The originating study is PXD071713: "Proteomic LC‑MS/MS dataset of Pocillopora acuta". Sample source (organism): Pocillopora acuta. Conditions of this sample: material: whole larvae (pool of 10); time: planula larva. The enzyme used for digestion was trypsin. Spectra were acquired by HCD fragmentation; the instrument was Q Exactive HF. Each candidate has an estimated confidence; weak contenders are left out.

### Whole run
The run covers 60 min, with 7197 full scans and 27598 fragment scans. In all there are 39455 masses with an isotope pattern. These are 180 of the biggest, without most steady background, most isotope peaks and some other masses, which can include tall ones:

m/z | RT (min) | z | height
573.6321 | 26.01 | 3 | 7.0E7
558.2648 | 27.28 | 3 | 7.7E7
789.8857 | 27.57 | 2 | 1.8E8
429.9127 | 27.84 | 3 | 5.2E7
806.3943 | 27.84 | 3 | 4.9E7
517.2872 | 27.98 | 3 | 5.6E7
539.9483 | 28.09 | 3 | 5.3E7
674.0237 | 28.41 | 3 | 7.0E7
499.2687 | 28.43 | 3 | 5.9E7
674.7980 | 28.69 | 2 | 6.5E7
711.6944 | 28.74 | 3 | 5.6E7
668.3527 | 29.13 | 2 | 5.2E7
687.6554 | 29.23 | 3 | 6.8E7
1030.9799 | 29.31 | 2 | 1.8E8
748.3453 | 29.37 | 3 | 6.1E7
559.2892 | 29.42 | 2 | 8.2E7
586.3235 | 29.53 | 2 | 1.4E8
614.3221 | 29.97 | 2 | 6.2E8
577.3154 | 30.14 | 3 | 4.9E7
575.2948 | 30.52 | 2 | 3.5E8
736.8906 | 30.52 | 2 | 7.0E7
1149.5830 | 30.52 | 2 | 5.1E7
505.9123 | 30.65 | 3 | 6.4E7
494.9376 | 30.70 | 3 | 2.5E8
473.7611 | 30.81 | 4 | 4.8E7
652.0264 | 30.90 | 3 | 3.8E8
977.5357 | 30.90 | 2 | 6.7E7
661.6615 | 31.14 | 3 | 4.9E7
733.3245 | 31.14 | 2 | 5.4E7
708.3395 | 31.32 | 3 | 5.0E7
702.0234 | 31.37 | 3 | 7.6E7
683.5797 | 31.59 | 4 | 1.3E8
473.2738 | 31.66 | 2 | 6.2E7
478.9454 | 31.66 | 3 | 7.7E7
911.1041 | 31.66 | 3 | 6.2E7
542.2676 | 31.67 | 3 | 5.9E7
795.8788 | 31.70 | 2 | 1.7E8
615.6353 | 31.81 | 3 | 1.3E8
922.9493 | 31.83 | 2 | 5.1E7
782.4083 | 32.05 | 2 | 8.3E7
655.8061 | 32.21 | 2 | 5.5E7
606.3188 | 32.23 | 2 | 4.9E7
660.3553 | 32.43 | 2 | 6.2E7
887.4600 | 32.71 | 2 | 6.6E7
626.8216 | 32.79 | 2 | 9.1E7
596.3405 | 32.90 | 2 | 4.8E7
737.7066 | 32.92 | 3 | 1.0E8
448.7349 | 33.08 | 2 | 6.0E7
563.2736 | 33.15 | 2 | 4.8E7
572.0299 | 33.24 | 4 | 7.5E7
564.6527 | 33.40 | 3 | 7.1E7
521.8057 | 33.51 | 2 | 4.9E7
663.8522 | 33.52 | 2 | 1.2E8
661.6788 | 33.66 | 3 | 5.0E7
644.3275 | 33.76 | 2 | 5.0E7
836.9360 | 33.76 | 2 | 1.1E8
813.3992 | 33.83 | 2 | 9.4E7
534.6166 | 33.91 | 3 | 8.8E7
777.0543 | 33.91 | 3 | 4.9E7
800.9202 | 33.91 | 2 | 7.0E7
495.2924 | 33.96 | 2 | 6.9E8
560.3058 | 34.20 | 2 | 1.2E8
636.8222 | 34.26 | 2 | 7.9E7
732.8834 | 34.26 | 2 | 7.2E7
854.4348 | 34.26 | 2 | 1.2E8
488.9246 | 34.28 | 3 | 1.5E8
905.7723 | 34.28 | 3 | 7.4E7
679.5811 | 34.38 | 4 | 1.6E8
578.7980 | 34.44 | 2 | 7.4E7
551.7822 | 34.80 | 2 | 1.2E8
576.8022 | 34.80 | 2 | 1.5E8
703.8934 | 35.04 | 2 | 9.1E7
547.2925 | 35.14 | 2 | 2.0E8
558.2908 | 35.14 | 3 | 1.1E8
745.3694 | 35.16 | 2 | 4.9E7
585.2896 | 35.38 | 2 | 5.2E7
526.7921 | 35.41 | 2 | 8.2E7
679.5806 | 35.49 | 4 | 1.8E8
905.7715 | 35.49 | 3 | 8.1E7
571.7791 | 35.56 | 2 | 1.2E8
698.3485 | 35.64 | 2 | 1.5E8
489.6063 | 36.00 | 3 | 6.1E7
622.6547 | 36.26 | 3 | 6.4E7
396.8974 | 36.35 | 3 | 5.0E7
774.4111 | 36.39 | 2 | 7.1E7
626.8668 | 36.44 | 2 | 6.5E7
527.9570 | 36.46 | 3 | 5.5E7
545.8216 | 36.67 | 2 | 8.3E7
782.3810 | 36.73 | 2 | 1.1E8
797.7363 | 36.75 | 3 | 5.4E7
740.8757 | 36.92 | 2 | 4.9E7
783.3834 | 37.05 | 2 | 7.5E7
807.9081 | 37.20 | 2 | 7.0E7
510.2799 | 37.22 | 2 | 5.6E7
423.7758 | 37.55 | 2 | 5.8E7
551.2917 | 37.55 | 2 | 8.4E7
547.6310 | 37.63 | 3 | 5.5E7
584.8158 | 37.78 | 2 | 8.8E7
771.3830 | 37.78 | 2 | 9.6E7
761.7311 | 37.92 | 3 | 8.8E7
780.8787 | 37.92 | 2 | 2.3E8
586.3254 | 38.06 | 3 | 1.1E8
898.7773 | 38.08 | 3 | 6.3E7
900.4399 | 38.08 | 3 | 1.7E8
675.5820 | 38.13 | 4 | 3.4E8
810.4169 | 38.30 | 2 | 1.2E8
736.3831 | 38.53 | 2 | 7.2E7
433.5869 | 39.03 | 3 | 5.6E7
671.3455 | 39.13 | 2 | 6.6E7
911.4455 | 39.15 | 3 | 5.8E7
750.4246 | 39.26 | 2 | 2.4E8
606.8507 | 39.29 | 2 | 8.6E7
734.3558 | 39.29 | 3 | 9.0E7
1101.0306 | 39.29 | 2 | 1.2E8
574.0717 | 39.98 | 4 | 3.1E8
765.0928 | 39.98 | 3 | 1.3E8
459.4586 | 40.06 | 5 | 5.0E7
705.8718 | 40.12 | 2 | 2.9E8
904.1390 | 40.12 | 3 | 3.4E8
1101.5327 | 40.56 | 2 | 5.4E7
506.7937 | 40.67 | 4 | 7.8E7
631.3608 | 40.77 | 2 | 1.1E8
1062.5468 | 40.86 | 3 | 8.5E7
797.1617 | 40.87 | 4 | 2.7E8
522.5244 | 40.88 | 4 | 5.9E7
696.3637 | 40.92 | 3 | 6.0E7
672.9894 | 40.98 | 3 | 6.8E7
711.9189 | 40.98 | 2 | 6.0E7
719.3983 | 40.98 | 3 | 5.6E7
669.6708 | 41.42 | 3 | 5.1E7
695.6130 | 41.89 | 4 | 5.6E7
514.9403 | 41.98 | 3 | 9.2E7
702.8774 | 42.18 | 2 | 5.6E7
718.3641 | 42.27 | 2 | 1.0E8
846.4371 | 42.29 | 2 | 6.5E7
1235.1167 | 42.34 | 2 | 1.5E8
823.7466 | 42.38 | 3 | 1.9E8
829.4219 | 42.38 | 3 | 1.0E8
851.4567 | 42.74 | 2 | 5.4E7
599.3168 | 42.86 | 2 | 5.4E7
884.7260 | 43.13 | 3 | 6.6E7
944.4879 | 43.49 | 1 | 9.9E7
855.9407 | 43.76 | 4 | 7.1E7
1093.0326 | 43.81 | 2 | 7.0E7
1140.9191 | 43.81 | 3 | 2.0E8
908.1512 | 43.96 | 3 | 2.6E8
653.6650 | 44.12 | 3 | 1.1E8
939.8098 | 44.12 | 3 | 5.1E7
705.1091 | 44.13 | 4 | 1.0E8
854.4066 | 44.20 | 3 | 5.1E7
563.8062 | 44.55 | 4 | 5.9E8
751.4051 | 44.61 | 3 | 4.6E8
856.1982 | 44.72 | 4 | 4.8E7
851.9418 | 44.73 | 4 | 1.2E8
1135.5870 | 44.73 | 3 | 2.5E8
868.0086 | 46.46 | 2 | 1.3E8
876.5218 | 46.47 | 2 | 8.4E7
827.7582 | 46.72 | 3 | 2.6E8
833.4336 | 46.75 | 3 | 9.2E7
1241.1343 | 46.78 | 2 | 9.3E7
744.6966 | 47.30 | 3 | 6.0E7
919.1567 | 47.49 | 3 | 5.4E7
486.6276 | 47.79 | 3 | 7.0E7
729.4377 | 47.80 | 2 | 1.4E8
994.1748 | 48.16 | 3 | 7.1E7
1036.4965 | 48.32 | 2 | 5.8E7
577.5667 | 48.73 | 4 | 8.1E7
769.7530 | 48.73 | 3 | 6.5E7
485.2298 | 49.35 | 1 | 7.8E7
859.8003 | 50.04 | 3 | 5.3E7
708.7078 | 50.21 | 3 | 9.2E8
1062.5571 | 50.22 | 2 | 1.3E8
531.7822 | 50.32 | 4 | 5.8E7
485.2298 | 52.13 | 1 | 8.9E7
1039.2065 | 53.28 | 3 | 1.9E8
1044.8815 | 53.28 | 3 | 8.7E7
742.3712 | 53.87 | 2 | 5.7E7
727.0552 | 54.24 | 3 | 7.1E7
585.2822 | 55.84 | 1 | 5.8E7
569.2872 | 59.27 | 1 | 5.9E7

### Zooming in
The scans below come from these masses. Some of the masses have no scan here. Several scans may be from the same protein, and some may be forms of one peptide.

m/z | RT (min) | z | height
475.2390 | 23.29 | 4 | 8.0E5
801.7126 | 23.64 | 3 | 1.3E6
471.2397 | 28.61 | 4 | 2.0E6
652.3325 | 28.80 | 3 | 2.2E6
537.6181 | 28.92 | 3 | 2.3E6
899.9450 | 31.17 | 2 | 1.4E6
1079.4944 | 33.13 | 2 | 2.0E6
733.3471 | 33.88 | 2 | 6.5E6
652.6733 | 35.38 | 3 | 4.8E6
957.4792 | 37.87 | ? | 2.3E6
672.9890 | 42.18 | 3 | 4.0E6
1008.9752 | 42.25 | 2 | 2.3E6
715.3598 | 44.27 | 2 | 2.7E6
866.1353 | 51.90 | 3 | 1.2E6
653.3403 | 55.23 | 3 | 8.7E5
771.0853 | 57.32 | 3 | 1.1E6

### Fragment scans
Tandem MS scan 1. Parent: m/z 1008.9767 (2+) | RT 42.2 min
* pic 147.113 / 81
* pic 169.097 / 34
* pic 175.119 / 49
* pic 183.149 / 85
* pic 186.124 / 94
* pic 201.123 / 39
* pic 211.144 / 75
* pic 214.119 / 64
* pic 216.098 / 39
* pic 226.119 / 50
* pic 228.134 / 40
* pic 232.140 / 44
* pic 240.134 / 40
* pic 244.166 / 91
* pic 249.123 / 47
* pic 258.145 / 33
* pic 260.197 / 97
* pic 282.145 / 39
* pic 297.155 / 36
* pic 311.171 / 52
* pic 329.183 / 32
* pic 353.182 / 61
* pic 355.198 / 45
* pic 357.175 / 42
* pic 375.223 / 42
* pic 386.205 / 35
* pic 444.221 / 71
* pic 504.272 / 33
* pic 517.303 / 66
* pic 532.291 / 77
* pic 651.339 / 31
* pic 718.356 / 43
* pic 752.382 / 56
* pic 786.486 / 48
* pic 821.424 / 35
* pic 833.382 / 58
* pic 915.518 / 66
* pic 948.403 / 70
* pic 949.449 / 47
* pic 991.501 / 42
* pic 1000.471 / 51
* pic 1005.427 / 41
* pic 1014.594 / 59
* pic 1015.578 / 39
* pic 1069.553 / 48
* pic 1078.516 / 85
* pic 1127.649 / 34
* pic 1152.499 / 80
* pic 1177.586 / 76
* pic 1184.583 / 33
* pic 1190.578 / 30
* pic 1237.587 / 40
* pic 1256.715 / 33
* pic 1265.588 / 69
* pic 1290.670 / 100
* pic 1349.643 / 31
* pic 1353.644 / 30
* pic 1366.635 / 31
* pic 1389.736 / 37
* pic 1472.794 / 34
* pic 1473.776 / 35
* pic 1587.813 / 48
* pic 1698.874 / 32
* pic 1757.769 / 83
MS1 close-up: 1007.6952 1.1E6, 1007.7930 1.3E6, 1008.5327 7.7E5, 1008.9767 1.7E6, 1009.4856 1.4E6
Best candidate: RLFDADDDGFITFEDLK, firm
What each peak is: y1 = 147.113, y2 = 260.197, y3 = 375.223, y4 = 504.272, y5 = 651.339, y6 = 752.382, y9 = 1069.553, y10 = 1184.583, b4 = 532.291, b6 = 718.356, b7 = 833.382, b8 = 948.403, b9 = 1005.427, b10 = 1152.499, b11 = 1265.588, b12 = 1366.635, b15 = 1757.769, a11 = 1237.587, p-NH3^2 = 1000.471

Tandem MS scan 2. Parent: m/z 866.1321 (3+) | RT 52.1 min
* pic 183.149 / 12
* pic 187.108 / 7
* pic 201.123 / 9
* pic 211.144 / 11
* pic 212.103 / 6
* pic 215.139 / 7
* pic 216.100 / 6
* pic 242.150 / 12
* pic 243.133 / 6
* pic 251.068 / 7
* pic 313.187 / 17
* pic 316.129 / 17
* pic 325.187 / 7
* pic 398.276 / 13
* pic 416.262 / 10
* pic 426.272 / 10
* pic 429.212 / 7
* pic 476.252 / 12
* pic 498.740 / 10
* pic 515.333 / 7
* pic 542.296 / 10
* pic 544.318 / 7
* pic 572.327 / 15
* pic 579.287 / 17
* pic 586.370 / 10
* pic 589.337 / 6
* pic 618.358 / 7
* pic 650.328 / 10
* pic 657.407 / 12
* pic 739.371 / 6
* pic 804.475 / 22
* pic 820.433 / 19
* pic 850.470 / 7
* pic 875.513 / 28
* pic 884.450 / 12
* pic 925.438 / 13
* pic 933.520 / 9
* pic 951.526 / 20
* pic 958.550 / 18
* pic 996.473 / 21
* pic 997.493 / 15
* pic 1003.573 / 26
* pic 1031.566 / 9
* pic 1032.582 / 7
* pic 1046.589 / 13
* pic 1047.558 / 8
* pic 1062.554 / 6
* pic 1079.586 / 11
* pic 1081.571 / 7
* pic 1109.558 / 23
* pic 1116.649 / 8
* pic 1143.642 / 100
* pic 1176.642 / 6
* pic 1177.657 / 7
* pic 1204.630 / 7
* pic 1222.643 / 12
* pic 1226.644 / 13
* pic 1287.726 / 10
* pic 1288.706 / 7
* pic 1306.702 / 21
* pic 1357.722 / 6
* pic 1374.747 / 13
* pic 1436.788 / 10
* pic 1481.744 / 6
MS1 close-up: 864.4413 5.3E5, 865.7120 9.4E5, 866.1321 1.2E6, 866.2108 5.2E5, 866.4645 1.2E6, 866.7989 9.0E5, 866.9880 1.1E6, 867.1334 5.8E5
Best candidate: ERNPELADALLSGNLQAFAAVLQR, firm
What each peak is: y3 = 416.262, y4 = 515.333, y5 = 586.370, y6 = 657.407, y7 = 804.475, y8 = 875.513, y9 = 1003.573, y10 = 1116.649, y12 = 1287.726, y13 = 1374.747, b6 = 739.371, b8 = 925.438, b9 = 996.473, b9^2 = 498.740, b10 = 1109.558, b11 = 1222.643, y13-NH3 = 1357.722, b11-H2O = 1204.630, b19-NH3^2 = 997.493, a10 = 1081.571, AAV internal = 242.150, LQA internal = 313.187

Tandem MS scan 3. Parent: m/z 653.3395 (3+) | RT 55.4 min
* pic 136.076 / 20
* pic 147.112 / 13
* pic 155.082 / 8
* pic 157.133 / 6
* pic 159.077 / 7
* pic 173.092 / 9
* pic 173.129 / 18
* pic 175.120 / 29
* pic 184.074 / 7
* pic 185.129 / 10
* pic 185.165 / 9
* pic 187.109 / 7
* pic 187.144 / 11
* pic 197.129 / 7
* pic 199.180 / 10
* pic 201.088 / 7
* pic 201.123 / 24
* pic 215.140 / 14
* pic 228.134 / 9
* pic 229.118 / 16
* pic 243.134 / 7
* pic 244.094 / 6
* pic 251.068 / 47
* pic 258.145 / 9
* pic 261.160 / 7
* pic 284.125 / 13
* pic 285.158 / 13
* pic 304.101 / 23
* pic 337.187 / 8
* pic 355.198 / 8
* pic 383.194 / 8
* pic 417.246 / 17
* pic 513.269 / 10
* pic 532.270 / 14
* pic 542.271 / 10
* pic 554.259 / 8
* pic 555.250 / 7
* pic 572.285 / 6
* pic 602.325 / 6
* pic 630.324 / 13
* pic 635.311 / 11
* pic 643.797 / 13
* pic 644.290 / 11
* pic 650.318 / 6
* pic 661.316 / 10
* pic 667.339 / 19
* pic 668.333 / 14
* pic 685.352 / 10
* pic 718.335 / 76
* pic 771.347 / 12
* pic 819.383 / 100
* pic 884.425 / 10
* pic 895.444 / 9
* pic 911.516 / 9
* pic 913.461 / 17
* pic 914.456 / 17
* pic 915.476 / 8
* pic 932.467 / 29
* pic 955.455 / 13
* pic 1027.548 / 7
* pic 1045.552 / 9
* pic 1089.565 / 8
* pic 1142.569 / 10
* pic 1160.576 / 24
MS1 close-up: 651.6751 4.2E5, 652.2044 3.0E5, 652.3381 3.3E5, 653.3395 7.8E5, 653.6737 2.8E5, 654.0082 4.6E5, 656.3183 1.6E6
Best candidate: EATVGNLIDLLTGEDLER, firm
What each peak is: y1 = 175.120, y3 = 417.246, y4 = 532.270, y5 = 661.316, y6 = 718.335, y7 = 819.383, y8 = 932.467, y9 = 1045.552, y10 = 1160.576, b2 = 201.088, b7 = 685.352, b9 = 913.461, y5-NH3 = 644.290, y8-H2O = 914.456, y9-H2O = 1027.548, y10-H2O = 1142.569, y10-NH3^2 = 572.285, b3-H2O = 284.125, b4-H2O = 383.194, b6-H2O = 554.259, b7-H2O = 667.339, b9-H2O = 895.444, a2 = 173.092, TG internal = 159.077, TV-CO internal = 173.129, LT-CO internal = 187.144, LT-H2O internal = 197.129, TV internal = 201.123, LT internal = 215.140, NL internal = 228.134, ID internal = 229.118, LE internal = 243.134, TVG internal = 258.145, GNL internal = 285.158

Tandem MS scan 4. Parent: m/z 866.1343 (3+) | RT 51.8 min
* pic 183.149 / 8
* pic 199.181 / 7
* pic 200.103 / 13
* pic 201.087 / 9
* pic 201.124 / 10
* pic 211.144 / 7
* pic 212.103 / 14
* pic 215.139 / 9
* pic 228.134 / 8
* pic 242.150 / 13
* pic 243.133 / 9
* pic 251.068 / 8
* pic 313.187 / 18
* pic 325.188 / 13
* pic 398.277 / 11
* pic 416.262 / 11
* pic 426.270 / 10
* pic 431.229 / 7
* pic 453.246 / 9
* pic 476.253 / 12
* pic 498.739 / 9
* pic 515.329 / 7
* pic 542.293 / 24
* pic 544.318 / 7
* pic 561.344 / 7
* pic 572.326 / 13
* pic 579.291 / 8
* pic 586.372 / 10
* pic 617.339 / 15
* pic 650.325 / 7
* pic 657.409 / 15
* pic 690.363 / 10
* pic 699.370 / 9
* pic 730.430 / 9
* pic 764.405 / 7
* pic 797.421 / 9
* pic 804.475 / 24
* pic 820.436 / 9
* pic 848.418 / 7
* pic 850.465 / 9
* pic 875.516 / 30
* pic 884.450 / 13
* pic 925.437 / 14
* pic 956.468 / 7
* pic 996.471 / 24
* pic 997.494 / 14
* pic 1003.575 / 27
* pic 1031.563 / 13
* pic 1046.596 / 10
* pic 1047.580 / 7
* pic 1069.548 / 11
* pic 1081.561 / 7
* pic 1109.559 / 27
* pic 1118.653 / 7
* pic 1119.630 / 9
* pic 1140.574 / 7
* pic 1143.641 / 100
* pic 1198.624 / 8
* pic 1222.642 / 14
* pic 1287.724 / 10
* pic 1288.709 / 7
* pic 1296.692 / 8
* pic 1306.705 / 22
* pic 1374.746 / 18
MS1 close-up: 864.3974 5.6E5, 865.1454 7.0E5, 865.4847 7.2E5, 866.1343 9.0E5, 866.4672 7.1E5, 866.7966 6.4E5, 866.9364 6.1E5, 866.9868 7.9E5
The same precursor as scan 2 and at about the same time. Shared peaks include scan 2's y4, y5, y6, y7, y8, y9, y12 and y13.
Best candidate: ERNPELADALLSGNLQAFAAVLQR, firm
What each peak is: y3 = 416.262, y4 = 515.329, y5 = 586.372, y6 = 657.409, y7 = 804.475, y8 = 875.516, y9 = 1003.575, y12 = 1287.724, y13 = 1374.746, b8 = 925.437, b9 = 996.471, b9^2 = 498.739, b10 = 1109.559, b11 = 1222.642, b15^2 = 797.421, b19-NH3^2 = 997.494, a10 = 1081.561, AAV internal = 242.150, LQA internal = 313.187

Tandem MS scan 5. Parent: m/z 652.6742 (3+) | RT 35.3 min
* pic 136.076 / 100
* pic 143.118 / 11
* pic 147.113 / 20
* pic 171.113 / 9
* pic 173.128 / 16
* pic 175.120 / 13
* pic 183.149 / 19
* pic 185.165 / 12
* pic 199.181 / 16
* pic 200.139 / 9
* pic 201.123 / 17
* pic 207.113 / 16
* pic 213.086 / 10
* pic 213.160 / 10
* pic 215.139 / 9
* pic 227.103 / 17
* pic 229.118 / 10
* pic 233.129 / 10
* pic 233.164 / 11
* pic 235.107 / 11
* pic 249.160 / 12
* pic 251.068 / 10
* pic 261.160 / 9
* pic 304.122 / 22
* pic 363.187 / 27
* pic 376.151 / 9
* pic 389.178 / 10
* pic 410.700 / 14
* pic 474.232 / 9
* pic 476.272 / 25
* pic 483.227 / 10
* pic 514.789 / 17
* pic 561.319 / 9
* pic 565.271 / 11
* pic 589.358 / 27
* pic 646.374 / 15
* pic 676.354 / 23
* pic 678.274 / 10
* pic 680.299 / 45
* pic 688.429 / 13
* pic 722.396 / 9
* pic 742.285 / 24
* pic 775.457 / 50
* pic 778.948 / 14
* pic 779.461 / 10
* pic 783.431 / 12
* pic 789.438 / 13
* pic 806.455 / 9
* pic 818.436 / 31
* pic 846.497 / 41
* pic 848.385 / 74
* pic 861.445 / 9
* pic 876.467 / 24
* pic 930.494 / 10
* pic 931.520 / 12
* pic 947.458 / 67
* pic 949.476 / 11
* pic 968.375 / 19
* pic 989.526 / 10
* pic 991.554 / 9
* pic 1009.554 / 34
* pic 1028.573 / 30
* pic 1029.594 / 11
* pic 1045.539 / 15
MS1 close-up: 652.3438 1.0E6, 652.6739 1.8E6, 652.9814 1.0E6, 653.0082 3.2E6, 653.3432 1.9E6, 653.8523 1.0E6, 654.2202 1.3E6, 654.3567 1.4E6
Best candidate: LADHQDPAVYASVILSEK, firm
What each peak is: y1 = 147.113, y3 = 363.187, y4 = 476.272, y5 = 589.358, y6 = 688.429, y7 = 775.457, y8 = 846.497, y9 = 1009.554, b5 = 565.271, b6 = 680.299, b7^2 = 389.178, b8 = 848.385, b9 = 947.458, b9^2 = 474.232, y9-H2O = 991.554, AV-CO internal = 143.118, AV internal = 171.113, LS-CO internal = 173.128, VI-CO internal = 185.165, LS internal = 201.123, YA-CO internal = 207.113, DP internal = 213.086, VI internal = 213.160, YA internal = 235.107, immonium Y = 136.076

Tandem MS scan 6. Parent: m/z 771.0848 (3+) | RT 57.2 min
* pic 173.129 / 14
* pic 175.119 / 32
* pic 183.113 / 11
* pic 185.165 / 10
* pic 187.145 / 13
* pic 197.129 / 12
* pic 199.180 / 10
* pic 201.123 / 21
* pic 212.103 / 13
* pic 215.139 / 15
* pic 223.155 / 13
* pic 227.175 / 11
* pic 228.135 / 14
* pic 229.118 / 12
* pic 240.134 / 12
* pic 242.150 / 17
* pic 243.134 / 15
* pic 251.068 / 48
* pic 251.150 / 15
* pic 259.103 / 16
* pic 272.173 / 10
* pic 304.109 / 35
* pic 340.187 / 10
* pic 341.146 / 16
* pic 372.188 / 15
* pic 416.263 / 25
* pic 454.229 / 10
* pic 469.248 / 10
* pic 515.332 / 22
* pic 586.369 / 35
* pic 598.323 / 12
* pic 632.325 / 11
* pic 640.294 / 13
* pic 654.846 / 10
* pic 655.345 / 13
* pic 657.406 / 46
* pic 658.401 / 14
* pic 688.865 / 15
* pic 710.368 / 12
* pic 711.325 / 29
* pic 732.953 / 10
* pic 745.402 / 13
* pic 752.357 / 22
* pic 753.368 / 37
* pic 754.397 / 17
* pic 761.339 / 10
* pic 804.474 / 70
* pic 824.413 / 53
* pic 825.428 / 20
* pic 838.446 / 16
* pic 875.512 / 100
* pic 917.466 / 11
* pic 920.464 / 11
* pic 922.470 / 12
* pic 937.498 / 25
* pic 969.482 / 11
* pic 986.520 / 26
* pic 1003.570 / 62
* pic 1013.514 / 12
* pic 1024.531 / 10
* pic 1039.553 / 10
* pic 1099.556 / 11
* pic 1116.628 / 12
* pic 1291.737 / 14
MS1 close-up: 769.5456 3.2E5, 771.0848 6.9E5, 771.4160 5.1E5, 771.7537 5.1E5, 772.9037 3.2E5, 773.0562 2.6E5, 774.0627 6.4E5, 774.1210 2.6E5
Against scan 2, the neutral mass is about 285.14 Da lighter. Recurring here: scan 2's y3, y4, y5, y6, y7, y8 and y9. Shifted by that mass: scan 2's b6 to 454.229 (b4 here), b8 to 640.294 (b6 here), b9 to 711.325 (b7 here), b10 to 824.413 (b8 here), b11 to 937.498 (b9 here).
Best candidate: NPELADALLSGNLQAFAAVLQR, firm
What each peak is: y1 = 175.119, y3 = 416.263, y4 = 515.332, y5 = 586.369, y6 = 657.406, y7 = 804.474, y8 = 875.512, y9 = 1003.570, b2 = 212.103, b3 = 341.146, b4 = 454.229, b6 = 640.294, b7 = 711.325, b8 = 824.413, b9 = 937.498, b10 = 1024.531, LS-CO internal = 173.129, LS-H2O internal = 183.113, LL-CO internal = 199.180, LS internal = 201.123, EL-CO internal = 215.139, LL internal = 227.175, NL internal = 228.135, LQ internal = 242.150, EL internal = 243.134, SGN internal = 259.103, PEL internal = 340.187, LSGN internal = 372.188

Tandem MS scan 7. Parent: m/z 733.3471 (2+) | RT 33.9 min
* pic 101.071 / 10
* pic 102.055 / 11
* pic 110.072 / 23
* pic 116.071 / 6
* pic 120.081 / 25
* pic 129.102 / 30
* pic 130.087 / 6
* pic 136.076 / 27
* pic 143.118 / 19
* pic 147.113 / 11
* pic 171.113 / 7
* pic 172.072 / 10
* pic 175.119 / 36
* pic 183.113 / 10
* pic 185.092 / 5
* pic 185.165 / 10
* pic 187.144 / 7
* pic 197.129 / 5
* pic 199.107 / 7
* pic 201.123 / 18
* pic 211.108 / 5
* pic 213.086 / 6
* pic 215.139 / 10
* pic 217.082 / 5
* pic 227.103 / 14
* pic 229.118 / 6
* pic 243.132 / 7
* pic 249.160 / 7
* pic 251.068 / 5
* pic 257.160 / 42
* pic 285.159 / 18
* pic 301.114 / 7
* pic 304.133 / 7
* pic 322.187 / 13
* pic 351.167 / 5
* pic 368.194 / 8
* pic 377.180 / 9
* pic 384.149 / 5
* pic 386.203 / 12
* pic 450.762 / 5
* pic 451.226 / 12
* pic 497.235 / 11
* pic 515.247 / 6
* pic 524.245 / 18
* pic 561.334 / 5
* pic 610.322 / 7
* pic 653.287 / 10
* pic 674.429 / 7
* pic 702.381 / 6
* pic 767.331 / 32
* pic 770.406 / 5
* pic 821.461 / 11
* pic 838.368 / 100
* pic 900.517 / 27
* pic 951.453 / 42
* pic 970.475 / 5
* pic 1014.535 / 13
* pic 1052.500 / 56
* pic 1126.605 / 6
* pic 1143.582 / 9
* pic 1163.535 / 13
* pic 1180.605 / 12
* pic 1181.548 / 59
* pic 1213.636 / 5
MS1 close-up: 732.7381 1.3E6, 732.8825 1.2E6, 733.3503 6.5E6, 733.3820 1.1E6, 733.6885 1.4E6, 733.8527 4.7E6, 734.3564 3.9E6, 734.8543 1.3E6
Best candidate: GGGIETIANEFSDR, firm
What each peak is: y1 = 175.119, y3 = 377.180, y4 = 524.245, y5 = 653.287, y6 = 767.331, y7 = 838.368, y8 = 951.453, y9 = 1052.500, y10 = 1181.548, b3 = 172.072, b4 = 285.159, b6 = 515.247, y10-H2O = 1163.535, b6-H2O = 497.235, b7-H2O = 610.322, a4 = 257.160, GI-CO internal = 143.118, GI internal = 171.113, TI-CO internal = 187.144, TI-H2O internal = 197.129, TI internal = 215.139, IE internal = 243.132, immonium E = 102.055, immonium F = 120.081

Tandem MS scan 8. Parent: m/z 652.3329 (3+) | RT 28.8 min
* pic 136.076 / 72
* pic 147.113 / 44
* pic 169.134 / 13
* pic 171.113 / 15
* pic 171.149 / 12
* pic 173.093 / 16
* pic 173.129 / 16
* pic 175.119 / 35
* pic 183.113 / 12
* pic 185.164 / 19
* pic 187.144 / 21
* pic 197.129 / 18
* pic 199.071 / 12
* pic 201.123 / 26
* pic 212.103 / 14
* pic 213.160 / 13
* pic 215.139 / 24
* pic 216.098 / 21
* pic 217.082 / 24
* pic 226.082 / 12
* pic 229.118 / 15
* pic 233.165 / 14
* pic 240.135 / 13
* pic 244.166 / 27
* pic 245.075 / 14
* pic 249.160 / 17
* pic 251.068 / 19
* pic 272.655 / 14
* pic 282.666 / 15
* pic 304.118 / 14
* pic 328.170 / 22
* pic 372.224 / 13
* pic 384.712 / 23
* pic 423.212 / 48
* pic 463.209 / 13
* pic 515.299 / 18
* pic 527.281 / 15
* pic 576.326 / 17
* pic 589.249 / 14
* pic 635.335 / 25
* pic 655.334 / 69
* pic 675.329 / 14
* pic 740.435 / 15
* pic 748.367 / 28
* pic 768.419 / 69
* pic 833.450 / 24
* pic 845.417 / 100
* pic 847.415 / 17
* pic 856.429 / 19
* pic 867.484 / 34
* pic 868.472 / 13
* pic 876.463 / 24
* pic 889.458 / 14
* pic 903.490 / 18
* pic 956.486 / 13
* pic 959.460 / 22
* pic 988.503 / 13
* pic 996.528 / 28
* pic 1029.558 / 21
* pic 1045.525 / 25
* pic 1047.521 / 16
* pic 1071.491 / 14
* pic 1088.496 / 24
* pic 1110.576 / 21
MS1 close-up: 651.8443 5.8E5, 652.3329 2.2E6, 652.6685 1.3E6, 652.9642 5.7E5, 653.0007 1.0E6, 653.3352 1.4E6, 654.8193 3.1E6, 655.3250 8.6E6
Best candidate: RLPC(cam)QLVENPGDC(cam)IGVK, firm
What each peak is: y1 = 147.113, y7 = 748.367, y8 = 845.417, y8^2 = 423.212, y9 = 959.460, y10 = 1088.496, b4 = 527.281, b5 = 655.334, b5^2 = 328.170, b6 = 768.419, b6^2 = 384.712, b7 = 867.484, b8 = 996.528, b9 = 1110.576, b3-H2O^2 = 175.119, IG internal = 171.113, LV-CO internal = 185.164, VE-CO internal = 201.123, NP internal = 212.103, LV internal = 213.160, VE internal = 229.118

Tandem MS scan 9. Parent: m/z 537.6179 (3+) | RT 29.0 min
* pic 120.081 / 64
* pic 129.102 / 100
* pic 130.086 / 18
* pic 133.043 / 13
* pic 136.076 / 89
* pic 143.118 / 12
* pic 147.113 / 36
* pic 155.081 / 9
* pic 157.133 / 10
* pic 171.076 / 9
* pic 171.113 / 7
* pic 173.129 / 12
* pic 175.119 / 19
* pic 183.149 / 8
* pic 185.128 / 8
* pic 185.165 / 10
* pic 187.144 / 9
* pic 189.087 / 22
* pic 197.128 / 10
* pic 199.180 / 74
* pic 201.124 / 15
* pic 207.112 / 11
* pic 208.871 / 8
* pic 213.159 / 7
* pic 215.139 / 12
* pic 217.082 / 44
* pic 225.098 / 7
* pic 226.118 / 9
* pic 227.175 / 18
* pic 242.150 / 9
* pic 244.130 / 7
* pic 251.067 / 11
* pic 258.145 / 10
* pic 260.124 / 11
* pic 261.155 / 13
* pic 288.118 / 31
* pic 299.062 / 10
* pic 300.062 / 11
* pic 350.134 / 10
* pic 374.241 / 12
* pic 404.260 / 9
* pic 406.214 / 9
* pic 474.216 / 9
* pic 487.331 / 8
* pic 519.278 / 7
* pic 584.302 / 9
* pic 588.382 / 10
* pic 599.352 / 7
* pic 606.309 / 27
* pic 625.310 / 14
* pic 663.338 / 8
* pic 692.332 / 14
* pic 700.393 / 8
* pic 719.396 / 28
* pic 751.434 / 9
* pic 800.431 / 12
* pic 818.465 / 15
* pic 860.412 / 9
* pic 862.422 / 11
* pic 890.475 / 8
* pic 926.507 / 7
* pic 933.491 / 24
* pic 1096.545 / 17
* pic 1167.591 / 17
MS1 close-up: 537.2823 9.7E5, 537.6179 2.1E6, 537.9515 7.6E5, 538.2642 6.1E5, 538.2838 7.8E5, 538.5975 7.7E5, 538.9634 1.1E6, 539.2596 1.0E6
Best candidate: KLLEDTC(cam)YTILNK, firm
What each peak is: y1 = 147.113, y2 = 261.155, y3 = 374.241, y4 = 487.331, y5 = 588.382, y6 = 751.434, b6 = 700.393, b7 = 860.412, y1-H2O = 129.102, y1-NH3 = 130.086, y2-NH3 = 244.130, immonium C(cam) = 133.043, immonium Y = 136.076
Probably mixed in: LISEAYDVLSDKEK, charge 3, m/z 537.28; its peaks: b2 = 227.175, y4 = 519.278, y5 = 606.309, y6 = 719.396, y7 = 818.465, y8 = 933.491, y10 = 1167.591

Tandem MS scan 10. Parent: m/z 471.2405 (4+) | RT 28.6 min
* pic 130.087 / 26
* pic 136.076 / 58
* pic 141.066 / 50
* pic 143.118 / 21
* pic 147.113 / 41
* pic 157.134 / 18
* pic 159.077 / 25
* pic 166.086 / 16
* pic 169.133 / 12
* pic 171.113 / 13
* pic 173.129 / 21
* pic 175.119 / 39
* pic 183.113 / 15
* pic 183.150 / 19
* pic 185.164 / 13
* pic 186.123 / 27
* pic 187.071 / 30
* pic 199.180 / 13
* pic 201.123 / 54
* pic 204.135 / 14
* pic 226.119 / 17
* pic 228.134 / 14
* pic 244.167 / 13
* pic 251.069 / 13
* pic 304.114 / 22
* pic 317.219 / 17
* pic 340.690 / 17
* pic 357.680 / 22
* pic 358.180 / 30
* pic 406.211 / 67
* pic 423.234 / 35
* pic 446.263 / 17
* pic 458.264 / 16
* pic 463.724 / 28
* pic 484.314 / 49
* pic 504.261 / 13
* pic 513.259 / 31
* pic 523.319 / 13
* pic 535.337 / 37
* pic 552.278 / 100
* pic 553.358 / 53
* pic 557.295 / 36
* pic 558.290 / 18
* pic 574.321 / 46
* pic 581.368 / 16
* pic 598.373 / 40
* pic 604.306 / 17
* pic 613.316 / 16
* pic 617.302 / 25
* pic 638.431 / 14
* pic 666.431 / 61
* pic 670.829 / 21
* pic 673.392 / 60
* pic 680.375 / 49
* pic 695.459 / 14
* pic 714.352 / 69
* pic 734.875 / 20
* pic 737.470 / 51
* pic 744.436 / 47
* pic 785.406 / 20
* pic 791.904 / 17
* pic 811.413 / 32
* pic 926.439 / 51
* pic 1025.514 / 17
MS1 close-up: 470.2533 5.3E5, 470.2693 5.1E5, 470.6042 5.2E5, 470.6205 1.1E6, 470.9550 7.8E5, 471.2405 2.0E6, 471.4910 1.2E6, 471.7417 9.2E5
Best candidate: ADINKDSLVDMKEFTR, firm
What each peak is: y1 = 175.119, y3 = 423.234, y4 = 552.278, y5 = 680.375, y5^2 = 340.690, y6 = 811.413, y6^2 = 406.211, y7 = 926.439, y7^2 = 463.724, y8 = 1025.514, y8^2 = 513.259, y10^2 = 613.316, y11^2 = 670.829, y12^2 = 734.875, y13^2 = 791.904, y15^3 = 604.306, b2 = 187.071, a2 = 159.077

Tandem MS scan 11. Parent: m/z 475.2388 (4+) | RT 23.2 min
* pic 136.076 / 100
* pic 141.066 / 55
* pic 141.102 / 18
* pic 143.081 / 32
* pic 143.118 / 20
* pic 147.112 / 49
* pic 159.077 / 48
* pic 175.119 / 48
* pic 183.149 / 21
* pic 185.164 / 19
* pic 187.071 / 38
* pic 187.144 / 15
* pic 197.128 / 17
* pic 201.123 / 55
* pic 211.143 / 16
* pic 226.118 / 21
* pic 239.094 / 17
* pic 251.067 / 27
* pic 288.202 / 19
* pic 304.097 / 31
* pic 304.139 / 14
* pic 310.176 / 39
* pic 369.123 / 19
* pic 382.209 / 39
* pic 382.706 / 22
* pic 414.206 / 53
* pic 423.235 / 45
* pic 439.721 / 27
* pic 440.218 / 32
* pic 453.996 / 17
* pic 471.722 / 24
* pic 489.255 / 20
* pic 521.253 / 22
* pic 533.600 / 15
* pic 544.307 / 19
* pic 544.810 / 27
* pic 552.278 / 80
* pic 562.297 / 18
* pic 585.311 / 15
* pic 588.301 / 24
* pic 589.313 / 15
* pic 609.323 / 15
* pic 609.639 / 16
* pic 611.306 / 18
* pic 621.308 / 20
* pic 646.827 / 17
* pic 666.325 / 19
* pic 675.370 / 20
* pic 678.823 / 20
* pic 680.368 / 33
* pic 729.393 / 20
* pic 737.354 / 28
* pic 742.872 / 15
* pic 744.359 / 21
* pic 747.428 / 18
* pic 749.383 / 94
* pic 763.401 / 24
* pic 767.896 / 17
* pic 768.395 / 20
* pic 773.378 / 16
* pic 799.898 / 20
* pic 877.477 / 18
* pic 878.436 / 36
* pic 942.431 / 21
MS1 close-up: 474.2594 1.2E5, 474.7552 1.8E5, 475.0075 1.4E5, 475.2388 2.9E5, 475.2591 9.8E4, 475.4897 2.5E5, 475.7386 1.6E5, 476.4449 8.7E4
Compared with scan 10, this peptide measures about 15.99 Da heavier. Shared peaks include scan 10's b2, y1, y3, y4 and y5. Moved by the same mass, divided by the ion's charge: scan 10's y7 to 942.431, y7^2 to 471.722, y8^2 to 521.253, y10^2 to 621.308, y11^2 to 678.823.
Best candidate: ADINKDSLVDM(ox)KEFTR, firm
What each peak is: y1 = 175.119, y3 = 423.235, y4 = 552.278, y5 = 680.368, y7 = 942.431, y7^2 = 471.722, y8^2 = 521.253, y10^2 = 621.308, y11^2 = 678.823, y12^2 = 742.872, y13^2 = 799.898, y13^3 = 533.600, y15^3 = 609.639, b2 = 187.071, b4 = 414.206, b7 = 744.359, y7-CH4SO = 878.436, y7-CH4SO^2 = 439.721, y8-CH4SO^2 = 489.255, y10-CH4SO^2 = 589.313, y11-CH4SO^2 = 646.827, y13-CH4SO^2 = 767.896, a2 = 159.077, y13-CH4SO^2 M+1 = 768.395

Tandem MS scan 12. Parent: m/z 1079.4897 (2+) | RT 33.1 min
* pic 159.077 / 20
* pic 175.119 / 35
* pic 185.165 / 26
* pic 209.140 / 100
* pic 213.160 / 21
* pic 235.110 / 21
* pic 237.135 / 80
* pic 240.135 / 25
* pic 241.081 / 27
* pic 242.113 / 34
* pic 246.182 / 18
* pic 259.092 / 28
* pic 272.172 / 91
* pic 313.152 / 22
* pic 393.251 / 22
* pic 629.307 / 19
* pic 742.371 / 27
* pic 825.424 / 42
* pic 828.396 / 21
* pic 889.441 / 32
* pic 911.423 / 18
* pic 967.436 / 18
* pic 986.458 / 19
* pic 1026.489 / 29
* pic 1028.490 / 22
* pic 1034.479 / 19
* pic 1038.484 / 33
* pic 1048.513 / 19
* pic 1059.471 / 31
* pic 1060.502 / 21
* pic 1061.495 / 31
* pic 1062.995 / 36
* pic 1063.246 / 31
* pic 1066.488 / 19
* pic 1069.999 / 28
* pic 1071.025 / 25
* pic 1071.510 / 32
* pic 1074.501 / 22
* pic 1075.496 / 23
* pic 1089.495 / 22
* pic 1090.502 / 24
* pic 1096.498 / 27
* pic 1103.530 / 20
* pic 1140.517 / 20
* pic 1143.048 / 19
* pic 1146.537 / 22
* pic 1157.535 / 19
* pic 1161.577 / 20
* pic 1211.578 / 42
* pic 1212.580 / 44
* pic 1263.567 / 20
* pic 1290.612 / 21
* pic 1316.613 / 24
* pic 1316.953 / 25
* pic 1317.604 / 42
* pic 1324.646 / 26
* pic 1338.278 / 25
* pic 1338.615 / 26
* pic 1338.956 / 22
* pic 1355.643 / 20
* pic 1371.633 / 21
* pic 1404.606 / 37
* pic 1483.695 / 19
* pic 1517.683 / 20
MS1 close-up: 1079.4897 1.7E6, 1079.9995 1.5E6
Best candidate: QPSPAEDAEEVDLM(ox)ELDPR with an M+1 precursor, speculative; or RESC(cam)YEHLGHYRM(ox)FTR, speculative
Another sequence also explains some of the peaks.
What each peak is (best match): y1 = 175.119, y2 = 272.172, y7 = 889.441, y9 = 1103.530, b3 = 313.152, y8-H2O = 986.458, y13-CH4SO = 1483.695, p-H2O^2 = 1069.999

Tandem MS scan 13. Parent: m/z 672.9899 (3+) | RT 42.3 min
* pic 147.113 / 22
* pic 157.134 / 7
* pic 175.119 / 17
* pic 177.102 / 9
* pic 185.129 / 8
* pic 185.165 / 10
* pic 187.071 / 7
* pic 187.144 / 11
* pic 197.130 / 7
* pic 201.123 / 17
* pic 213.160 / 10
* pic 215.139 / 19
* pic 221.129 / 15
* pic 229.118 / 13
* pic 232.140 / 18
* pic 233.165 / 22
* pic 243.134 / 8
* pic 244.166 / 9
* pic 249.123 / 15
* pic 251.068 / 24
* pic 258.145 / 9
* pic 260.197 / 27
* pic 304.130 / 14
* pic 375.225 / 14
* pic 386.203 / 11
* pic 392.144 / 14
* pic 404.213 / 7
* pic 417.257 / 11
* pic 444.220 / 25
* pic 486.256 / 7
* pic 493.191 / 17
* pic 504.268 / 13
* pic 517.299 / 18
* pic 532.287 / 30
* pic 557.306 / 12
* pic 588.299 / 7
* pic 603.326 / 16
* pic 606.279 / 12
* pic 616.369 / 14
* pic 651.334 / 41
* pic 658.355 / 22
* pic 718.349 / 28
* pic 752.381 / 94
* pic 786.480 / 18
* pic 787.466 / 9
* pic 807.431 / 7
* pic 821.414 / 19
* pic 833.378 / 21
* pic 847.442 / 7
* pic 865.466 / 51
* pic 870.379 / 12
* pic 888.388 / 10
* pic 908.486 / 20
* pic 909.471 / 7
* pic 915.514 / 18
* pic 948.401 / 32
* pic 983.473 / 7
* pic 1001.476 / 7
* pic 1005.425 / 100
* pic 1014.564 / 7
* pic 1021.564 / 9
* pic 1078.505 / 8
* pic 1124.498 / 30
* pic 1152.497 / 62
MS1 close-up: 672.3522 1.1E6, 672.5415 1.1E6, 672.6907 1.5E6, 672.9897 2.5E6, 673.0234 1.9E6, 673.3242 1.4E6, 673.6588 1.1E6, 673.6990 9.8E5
Same neutral mass as scan 1, in a different charge state and at about the same time. The peaks in common include scan 1's b9, b10, y1, y2, y3, y4, y5 and y6.
Best candidate: RLFDADDDGFITFEDLK, firm
What each peak is: y1 = 147.113, y2 = 260.197, y3 = 375.225, y4 = 504.268, y5 = 651.334, y6 = 752.381, y7 = 865.466, b3 = 417.257, b4 = 532.287, b5 = 603.326, b6 = 718.349, b7 = 833.378, b8 = 948.401, b9 = 1005.425, b10 = 1152.497, y4-H2O = 486.256, b15-H2O^2 = 870.379, a10 = 1124.498, DA internal = 187.071, IT-CO internal = 187.144, IT-H2O internal = 197.130, DL-CO internal = 201.123, IT internal = 215.139, TF-CO internal = 221.129, DL internal = 229.118, TF internal = 249.123, FED internal = 392.144, TFED internal = 493.191

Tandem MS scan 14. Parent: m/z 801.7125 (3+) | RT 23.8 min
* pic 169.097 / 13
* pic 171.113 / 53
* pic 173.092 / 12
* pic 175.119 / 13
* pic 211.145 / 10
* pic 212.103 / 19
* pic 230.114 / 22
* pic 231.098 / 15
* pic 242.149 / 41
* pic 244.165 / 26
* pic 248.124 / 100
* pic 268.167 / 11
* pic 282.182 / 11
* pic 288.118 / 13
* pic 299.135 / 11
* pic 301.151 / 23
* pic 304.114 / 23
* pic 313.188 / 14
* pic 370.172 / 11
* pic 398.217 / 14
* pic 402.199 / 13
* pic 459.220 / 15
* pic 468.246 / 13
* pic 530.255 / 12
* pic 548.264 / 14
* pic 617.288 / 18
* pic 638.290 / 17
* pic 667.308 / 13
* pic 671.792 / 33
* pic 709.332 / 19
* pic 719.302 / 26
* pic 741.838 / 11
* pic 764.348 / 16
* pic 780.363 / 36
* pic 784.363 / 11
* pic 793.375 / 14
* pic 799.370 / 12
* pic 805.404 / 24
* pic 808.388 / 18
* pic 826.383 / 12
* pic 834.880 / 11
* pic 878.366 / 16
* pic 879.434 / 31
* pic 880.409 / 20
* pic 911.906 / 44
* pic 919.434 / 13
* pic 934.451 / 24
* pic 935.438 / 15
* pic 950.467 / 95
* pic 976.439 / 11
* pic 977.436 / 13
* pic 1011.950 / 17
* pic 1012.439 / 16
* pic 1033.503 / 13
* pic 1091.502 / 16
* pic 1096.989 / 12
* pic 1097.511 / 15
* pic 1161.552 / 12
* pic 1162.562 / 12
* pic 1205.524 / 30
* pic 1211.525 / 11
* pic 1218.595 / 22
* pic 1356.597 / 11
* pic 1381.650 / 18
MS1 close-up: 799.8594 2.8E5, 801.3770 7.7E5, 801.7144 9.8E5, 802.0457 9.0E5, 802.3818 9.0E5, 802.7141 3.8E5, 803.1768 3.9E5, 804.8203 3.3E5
Best candidate: LPAVAEPEAESM(ox)EVEGQEDKTK, good
What each peak is: y7 = 805.404, y8 = 934.451, y9 = 1033.503, y10 = 1162.562, y16^2 = 911.906, y17^2 = 976.439, y18^2 = 1011.950, y20^2 = 1096.989, b2 = 211.145, b3 = 282.182, y8-NH3^2 = 459.220

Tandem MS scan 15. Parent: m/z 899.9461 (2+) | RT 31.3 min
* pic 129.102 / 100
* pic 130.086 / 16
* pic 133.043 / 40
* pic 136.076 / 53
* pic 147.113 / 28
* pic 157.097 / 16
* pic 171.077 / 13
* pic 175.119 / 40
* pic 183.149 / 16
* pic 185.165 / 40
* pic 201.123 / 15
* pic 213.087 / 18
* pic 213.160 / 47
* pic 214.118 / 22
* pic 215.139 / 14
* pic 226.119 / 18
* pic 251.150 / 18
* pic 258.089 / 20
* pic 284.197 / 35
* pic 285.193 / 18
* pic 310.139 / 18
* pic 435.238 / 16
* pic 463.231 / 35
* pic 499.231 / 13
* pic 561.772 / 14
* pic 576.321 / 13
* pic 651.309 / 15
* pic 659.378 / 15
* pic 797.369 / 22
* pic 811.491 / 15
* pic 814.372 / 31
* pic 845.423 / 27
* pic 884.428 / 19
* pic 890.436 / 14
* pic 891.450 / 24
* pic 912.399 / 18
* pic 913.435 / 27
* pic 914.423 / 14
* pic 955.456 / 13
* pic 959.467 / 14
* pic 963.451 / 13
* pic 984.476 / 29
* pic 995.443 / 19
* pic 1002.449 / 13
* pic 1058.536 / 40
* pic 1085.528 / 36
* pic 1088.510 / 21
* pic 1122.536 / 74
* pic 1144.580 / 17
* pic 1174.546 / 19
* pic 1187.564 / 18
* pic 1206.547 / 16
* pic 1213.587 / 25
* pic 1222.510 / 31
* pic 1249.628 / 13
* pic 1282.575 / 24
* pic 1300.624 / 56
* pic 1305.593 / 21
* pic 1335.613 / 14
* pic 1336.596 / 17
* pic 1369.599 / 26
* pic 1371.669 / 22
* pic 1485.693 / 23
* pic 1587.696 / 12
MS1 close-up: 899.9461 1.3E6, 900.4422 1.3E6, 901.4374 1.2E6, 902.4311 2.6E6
Compared with scan 8, this peptide measures about 156.10 Da lighter. Shared peaks include scan 8's y1, y8, y9 and y10. Moved by the same mass: scan 8's b5 to 499.231 (b4 here).
Best candidate: LPC(cam)QLVENPGDC(cam)IGVK, good
What each peak is: y1 = 147.113, y5 = 576.321, y8 = 845.423, y9 = 959.467, y10 = 1088.510, y11 = 1187.564, b4 = 499.231, y1-H2O = 129.102, y1-NH3 = 130.086, y3-H2O = 285.193, b11-NH3 = 1206.547, a2 = 183.149, immonium C(cam) = 133.043
Probably mixed in: VGGVNASQTAVYEEFAR, charge 2, m/z 899.44; its peaks: b2 = 157.097, y1 = 175.119, b3 = 214.118, y5 = 651.309, y6 = 814.372, y9 = 1085.528, y10 = 1213.587, y11 = 1300.624, y12 = 1371.669

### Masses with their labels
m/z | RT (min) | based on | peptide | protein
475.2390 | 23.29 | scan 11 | ADINKDSLVDM(ox)KEFTR | EF-hand domain-containing protein (A0A3M6URJ8)
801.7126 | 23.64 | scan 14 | LPAVAEPEAESM(ox)EVEGQEDKTK | a variant or close relative of Uncharacterized protein (A0A3M6TU27)
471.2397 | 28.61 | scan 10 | ADINKDSLVDMKEFTR | EF-hand domain-containing protein (A0A3M6URJ8)
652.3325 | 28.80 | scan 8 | RLPC(cam)QLVENPGDC(cam)IGVK | Uncharacterized protein (A0A3M6TU27)
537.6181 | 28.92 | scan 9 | KLLEDTC(cam)YTILNK | Uncharacterized protein (A0A3M6TU27)
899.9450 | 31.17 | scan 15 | LPC(cam)QLVENPGDC(cam)IGVK | Uncharacterized protein (A0A3M6TU27)
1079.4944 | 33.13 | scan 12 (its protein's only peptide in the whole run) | QPSPAEDAEEVDLM(ox)ELDPR with an M+1 precursor (only a guess) | J domain-containing protein (A0A3M6TS14), if the peptide is right (rests on one peptide)
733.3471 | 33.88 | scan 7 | GGGIETIANEFSDR | Uncharacterized protein (A0A3M6TU27)
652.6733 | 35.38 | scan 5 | LADHQDPAVYASVILSEK | Uncharacterized protein (A0A3M6TU27)
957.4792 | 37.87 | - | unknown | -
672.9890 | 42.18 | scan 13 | RLFDADDDGFITFEDLK | EF-hand domain-containing protein (A0A3M6URJ8)
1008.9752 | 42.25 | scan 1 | RLFDADDDGFITFEDLK | EF-hand domain-containing protein (A0A3M6URJ8)
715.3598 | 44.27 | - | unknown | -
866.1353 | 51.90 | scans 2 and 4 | ERNPELADALLSGNLQAFAAVLQR | Ubiquitin-like domain-containing protein (A0A3M6TA50)
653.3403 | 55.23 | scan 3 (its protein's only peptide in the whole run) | EATVGNLIDLLTGEDLER | Death domain-containing protein (A0A3M6V3U8) (rests on one peptide)
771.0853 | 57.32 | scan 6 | NPELADALLSGNLQAFAAVLQR | Ubiquitin-like domain-containing protein (A0A3M6TA50)

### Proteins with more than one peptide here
- Scans 1, 10, 11 and 13: 2 peptides of EF-hand domain-containing protein (pdam_00011430, A0A3M6URJ8, Pocillopora damicornis). These scans cover residues 138-154 and 176-191 of its 312 residues.
- Scans 2, 4 and 6: 2 peptides of Ubiquitin-like domain-containing protein (pdam_00003412, A0A3M6TA50, Pocillopora damicornis). These scans cover residues 186-209 of its 440 residues.
- Scans 5, 7, 8, 9, 14 and 15: 6 peptides of Uncharacterized protein (pdam_00016344, A0A3M6TU27, Pocillopora damicornis) or of its close relatives.